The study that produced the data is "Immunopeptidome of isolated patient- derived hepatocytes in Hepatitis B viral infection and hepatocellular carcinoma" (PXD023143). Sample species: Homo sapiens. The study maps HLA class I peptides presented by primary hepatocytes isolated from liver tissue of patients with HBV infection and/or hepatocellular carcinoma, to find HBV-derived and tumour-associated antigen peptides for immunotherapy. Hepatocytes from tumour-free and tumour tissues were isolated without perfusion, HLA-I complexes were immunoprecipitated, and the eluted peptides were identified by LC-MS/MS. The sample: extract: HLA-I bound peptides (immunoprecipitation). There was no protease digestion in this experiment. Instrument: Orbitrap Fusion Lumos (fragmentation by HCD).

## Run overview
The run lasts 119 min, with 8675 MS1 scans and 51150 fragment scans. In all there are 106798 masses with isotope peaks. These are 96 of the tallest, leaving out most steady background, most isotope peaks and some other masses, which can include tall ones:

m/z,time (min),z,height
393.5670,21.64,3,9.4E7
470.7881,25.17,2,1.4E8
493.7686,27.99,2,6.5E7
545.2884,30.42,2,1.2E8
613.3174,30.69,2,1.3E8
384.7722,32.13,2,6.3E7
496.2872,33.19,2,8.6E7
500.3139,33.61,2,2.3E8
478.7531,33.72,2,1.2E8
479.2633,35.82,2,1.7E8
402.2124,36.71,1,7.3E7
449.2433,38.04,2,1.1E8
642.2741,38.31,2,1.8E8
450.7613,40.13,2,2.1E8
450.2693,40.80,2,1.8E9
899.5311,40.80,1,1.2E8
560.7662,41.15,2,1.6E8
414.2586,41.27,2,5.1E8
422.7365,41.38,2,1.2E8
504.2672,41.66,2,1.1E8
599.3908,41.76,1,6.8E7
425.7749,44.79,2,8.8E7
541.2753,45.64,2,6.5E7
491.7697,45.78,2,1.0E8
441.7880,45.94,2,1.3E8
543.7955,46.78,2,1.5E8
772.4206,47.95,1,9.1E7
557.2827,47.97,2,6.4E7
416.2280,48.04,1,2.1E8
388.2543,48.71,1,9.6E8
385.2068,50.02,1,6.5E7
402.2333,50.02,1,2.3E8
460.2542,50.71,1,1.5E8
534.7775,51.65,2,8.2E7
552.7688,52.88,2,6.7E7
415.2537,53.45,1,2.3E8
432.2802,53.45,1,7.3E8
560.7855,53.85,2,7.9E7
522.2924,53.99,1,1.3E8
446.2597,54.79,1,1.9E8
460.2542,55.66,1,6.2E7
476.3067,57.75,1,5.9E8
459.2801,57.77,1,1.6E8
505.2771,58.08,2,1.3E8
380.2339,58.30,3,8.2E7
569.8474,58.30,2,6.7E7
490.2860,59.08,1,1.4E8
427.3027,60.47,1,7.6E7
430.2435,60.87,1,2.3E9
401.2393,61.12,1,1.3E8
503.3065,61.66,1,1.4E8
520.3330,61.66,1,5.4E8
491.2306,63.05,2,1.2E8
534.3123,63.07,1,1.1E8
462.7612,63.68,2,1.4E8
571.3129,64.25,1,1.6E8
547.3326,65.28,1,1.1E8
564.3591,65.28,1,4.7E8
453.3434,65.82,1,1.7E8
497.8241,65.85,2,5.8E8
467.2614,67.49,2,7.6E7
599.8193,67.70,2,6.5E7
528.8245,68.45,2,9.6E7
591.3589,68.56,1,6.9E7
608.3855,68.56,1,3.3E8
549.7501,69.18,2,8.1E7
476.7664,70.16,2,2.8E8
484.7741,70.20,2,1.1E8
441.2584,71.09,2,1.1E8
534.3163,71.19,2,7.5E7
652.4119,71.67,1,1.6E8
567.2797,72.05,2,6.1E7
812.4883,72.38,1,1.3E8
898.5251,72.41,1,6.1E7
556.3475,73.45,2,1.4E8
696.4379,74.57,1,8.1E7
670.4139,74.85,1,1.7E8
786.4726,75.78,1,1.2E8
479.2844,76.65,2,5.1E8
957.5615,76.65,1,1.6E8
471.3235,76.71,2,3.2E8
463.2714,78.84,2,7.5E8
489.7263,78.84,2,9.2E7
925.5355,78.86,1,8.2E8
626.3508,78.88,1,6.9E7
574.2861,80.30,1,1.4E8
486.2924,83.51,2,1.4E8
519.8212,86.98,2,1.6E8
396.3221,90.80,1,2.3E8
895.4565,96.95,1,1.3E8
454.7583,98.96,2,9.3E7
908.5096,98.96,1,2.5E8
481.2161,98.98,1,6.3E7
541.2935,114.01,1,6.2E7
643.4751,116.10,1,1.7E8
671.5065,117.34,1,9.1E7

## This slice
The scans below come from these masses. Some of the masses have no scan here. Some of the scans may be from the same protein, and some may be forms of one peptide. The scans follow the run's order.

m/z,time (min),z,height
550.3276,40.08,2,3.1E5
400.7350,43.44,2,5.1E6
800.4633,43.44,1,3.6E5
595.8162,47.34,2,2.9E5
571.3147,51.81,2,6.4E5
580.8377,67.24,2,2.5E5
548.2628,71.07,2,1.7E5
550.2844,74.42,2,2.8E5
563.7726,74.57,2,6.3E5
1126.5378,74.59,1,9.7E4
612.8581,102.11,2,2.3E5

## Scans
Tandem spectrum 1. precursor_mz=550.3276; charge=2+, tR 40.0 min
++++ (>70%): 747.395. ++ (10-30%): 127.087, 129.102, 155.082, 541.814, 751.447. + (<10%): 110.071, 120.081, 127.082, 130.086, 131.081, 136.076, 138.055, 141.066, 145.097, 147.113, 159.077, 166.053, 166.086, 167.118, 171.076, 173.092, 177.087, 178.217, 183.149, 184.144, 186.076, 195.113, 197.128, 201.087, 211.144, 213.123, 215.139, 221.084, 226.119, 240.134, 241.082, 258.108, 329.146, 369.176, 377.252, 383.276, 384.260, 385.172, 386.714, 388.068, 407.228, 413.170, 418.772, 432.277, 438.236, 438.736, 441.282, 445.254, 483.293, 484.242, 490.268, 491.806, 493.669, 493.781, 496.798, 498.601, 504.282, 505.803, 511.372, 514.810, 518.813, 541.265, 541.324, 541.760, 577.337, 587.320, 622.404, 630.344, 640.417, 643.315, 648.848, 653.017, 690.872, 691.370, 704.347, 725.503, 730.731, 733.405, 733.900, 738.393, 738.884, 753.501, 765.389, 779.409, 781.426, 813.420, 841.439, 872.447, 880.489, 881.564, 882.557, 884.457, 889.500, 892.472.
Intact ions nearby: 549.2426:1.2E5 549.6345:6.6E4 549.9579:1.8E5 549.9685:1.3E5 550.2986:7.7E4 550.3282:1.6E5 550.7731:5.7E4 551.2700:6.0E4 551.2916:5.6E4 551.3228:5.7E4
Best match: RLLKEIQEA
Certainty: likely
Next best: none found
Matched peaks:
y2-H2O: 201.087
y3-H2O: 329.146
b6++: 377.252
b3: 383.276
b7-H2O++: 432.277
b7++: 441.282
b8-H2O++: 496.798
b8++: 505.803
b4: 511.372
precursor-H2O++: 541.324
precursor-NH3++: 541.814
b5-H2O: 622.404
b5: 640.417
a6: 725.503
b6: 753.501
b7: 881.564

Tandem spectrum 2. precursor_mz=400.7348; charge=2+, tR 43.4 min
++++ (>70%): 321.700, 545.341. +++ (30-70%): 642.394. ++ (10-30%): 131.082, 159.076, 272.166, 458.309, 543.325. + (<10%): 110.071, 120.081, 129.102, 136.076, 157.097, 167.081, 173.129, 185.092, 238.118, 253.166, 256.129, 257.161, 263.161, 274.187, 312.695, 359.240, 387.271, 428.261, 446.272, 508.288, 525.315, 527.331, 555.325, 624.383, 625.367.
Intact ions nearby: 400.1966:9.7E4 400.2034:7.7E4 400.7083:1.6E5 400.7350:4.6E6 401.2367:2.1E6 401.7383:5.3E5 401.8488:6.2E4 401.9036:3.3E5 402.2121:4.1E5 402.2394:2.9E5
Best match: SAPSALRV
Certainty: near certain
Next best: none found
Matched peaks:
a2: 131.082
internal PS-CO: 157.097
b2: 159.076
internal PS-H2O: 167.081
internal PS: 185.092
b3-H2O: 238.118
b3: 256.129
y2-NH3: 257.161
y2: 274.187
y6-H2O++: 312.695
y6++: 321.700
y3: 387.271
internal SALR: 428.261
y4: 458.309
internal PSALR: 525.315
y5-H2O: 527.331
y5: 545.341
y6-H2O: 624.383
y6-NH3: 625.367
y6: 642.394

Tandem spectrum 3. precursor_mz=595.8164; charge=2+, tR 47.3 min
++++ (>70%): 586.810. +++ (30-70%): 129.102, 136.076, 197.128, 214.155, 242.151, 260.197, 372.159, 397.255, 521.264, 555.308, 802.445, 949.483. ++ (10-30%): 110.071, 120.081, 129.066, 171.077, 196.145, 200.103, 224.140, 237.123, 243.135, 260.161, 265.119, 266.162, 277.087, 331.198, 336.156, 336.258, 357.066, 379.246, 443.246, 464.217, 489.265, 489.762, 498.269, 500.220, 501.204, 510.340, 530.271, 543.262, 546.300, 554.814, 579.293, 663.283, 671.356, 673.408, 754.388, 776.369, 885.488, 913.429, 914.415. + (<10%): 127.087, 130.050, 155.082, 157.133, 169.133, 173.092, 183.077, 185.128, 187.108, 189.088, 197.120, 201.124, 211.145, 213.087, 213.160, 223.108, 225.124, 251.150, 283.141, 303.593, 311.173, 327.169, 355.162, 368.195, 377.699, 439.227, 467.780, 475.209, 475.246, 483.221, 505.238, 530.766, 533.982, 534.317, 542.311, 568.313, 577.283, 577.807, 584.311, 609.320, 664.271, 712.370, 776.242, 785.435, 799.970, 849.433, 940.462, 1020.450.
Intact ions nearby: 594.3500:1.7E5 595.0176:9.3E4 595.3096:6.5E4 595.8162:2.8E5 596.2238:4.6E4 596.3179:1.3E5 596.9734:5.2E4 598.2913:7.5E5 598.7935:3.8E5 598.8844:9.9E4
Best match: QIM(+15.99)EYIHKI
Certainty: near certain
Next best: none found
Matched peaks:
imm. H: 110.071
imm. Y: 136.076
a2: 214.155
b2-H2O: 224.140
b2-NH3: 225.124
b2: 242.151
internal IH: 251.150
y2: 260.197
internal HK: 266.162
internal M(+15.99)E: 277.087
b3-NH3: 372.159
y3-H2O: 379.246
y3: 397.255
y7-CH4SO++: 443.246
y7++: 475.246
b4-H2O: 500.220
b4-NH3: 501.204
y4: 510.340
b8-H2O++: 521.264
b8++: 530.271
internal YIHK: 542.311
precursor-H2O++: 586.810
b5-H2O: 663.283
b5-NH3: 664.271
y5: 673.408
b6-H2O: 776.369
y6-NH3: 785.435
y6: 802.445
y7-CH4SO: 885.488
b7-H2O: 913.429
b7-NH3: 914.415
y7: 949.483

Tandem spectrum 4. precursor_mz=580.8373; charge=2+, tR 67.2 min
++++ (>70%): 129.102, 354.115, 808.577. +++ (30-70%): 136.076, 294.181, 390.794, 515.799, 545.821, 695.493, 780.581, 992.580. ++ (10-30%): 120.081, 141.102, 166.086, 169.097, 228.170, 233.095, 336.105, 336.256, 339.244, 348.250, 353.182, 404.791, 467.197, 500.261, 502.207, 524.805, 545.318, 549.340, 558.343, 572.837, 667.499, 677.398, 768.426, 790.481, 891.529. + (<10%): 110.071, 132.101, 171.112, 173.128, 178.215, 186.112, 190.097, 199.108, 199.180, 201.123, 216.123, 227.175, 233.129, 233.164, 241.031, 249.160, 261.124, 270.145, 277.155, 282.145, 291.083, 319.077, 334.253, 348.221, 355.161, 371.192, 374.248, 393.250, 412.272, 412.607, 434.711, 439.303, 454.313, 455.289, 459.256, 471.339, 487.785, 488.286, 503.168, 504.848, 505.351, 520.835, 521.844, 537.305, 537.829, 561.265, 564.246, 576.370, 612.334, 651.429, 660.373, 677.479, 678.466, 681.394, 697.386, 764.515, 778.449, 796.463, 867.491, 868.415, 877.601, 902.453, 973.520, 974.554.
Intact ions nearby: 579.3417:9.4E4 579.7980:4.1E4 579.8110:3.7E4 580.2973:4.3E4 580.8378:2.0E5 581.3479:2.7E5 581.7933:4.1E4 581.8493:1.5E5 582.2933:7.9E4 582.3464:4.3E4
Best match: APTTLQGVVKF
Certainty: near certain
Next best: none found
Matched peaks:
imm. F: 120.081
a2: 141.102
y1: 166.086
b2: 169.097
b3: 270.145
y2-NH3: 277.155
y2: 294.181
b4-H2O: 353.182
b4: 371.192
y3: 393.250
y9-H2O++: 487.785
y10++: 545.318
y10++ 13C: 545.821
y5: 549.340
b6: 612.334
y6-NH3: 660.373
y6: 677.398
b8: 768.426
y7: 790.481
b9: 867.491
y8: 891.529
y9: 992.580

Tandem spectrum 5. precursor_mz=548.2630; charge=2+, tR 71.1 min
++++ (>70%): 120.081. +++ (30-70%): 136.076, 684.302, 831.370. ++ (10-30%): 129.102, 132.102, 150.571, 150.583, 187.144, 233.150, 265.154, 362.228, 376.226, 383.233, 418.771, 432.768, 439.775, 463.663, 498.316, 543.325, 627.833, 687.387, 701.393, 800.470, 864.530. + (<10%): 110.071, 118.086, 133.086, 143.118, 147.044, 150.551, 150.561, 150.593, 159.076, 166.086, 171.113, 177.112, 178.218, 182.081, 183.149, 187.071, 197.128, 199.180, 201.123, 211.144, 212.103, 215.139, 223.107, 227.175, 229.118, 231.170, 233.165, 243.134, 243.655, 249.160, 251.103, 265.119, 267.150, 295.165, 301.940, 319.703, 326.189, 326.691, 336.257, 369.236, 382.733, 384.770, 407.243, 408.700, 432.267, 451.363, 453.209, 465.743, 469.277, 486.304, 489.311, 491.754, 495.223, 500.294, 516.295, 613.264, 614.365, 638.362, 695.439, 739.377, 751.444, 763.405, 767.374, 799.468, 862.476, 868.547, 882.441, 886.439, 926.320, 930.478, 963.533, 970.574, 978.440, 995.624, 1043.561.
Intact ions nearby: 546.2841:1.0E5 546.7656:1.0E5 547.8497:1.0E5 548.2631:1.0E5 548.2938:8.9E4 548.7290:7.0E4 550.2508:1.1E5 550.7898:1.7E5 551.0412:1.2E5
Best match: KM(+15.99)SSYAFFV
Certainty: near certain
Next best: none found
Matched peaks:
y1: 118.086
imm. F: 120.081
imm. Y: 136.076
y2: 265.154
b5: 613.264
b6: 684.302
b7-CH4SO: 767.374
b7: 831.370
b8: 978.440

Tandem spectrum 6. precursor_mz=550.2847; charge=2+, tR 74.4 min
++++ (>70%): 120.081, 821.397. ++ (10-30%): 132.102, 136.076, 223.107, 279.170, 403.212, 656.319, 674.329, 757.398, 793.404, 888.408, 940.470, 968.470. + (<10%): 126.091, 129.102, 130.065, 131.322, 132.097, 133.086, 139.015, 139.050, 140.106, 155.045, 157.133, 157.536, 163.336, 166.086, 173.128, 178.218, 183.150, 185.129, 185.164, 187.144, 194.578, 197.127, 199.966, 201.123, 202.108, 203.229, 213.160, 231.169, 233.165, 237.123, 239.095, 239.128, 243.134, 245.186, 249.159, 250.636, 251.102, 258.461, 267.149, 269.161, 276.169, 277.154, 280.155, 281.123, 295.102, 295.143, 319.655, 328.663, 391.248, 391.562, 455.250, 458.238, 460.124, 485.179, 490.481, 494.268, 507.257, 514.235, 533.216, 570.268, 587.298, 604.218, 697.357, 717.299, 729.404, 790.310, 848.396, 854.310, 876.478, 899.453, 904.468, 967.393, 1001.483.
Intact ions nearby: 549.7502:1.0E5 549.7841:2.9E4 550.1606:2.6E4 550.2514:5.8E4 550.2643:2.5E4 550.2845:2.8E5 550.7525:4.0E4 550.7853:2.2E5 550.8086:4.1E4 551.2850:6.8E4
Best match: RVM(+15.99)PSSFFL
Certainty: very likely
Next best: none found
Matched peaks:
imm. F: 120.081
y1: 132.102
b4++: 250.636
internal FF-CO: 267.149
y2: 279.170
internal FF: 295.143
b6-H2O++: 328.663
b3: 403.212
b5-NH3: 570.268
b5: 587.298
b6-H2O: 656.319
b6: 674.329
y6: 697.357
b7-CH4SO: 757.398
a7: 793.404
b7: 821.397
b8-CH4SO: 904.468
a8: 940.470
b8: 968.470

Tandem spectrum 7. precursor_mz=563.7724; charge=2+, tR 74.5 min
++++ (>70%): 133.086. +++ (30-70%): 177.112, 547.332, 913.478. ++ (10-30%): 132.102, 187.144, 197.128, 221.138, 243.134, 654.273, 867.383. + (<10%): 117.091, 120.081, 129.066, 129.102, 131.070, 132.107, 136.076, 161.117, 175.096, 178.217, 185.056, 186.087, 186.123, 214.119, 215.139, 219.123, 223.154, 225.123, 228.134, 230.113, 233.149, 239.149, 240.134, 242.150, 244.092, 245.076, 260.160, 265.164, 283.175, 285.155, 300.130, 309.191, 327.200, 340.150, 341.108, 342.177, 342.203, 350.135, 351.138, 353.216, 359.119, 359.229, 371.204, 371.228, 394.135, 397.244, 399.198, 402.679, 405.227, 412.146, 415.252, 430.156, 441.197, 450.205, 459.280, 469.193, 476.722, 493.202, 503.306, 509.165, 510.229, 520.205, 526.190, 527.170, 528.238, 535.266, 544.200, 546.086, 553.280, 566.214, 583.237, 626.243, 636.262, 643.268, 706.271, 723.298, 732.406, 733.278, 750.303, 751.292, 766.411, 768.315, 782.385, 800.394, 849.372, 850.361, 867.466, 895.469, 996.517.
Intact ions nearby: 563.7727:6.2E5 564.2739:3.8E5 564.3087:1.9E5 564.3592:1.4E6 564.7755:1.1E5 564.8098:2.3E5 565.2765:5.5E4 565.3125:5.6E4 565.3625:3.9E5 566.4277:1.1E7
Best match: (-17.03)-QLDENANVQL
Certainty: near certain
Next best: none found
Matched peaks:
y1: 132.102
a2: 197.128
b2: 225.123
y2-H2O: 242.150
y2-NH3: 243.134
y2: 260.160
internal ANV: 285.155
internal NAN: 300.130
b3: 340.150
internal DEN-H2O: 341.108
internal NVQ: 342.177
y3-NH3: 342.203
internal DEN: 359.119
y3: 359.229
internal NANV: 399.198
internal DENA: 430.156
a4: 441.197
b4: 469.193
b5-NH3: 566.214
b5: 583.237
b6-H2O: 636.262
b6: 654.273
b7-H2O: 750.303
b7-NH3: 751.292
b7: 768.315
b8-H2O: 849.372
b8-NH3: 850.361
b8: 867.383
Likely co-fragmented peptide: TIFDRVYTI/2 at m/z 564.31, with b2 215.139, y2 233.149, b6 732.406, y6 766.411, b7 895.469, y7 913.478, b8 996.517

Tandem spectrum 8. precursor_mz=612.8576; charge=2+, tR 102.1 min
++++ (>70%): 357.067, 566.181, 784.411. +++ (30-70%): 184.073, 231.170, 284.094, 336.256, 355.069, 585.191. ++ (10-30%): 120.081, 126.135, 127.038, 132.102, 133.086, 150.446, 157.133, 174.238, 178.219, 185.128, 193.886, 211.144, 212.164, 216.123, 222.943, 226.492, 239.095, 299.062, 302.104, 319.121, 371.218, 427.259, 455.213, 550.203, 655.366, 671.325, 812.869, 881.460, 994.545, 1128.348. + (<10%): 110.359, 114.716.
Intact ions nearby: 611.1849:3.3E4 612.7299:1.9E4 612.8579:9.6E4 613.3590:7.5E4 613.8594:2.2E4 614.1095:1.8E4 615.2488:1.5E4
Best match: ALLELDEPLVL
Certainty: near certain
Next best: none found
Matched peaks:
y1: 132.102
a2: 157.133
b2: 185.128
y2: 231.170
b4: 427.259
internal LDEP: 455.213
b6: 655.366
b7: 784.411
b8: 881.460
b9: 994.545

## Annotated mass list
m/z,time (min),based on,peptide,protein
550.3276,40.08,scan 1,RLLKEIQEA (uncertain),"ARHGEF12, if the peptide is right"
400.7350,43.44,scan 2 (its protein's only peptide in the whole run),SAPSALRV,PPP2R3C (rests on one peptide)
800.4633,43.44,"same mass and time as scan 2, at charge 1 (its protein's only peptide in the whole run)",SAPSALRV,PPP2R3C (rests on one peptide)
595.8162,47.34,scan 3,QIM(+15.99)EYIHKI,ARHGEF12
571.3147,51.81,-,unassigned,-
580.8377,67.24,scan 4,APTTLQGVVKF,TAP2
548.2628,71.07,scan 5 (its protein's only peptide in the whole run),KM(+15.99)SSYAFFV,HMGB1 (or a close relative) (rests on one peptide)
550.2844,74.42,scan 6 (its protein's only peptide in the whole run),RVM(+15.99)PSSFFL,TIPRL (rests on one peptide)
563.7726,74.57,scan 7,(-17.03)-QLDENANVQL,CYP1A1
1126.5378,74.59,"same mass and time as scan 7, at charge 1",(-17.03)-QLDENANVQL,CYP1A1
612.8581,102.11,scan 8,ALLELDEPLVL,F9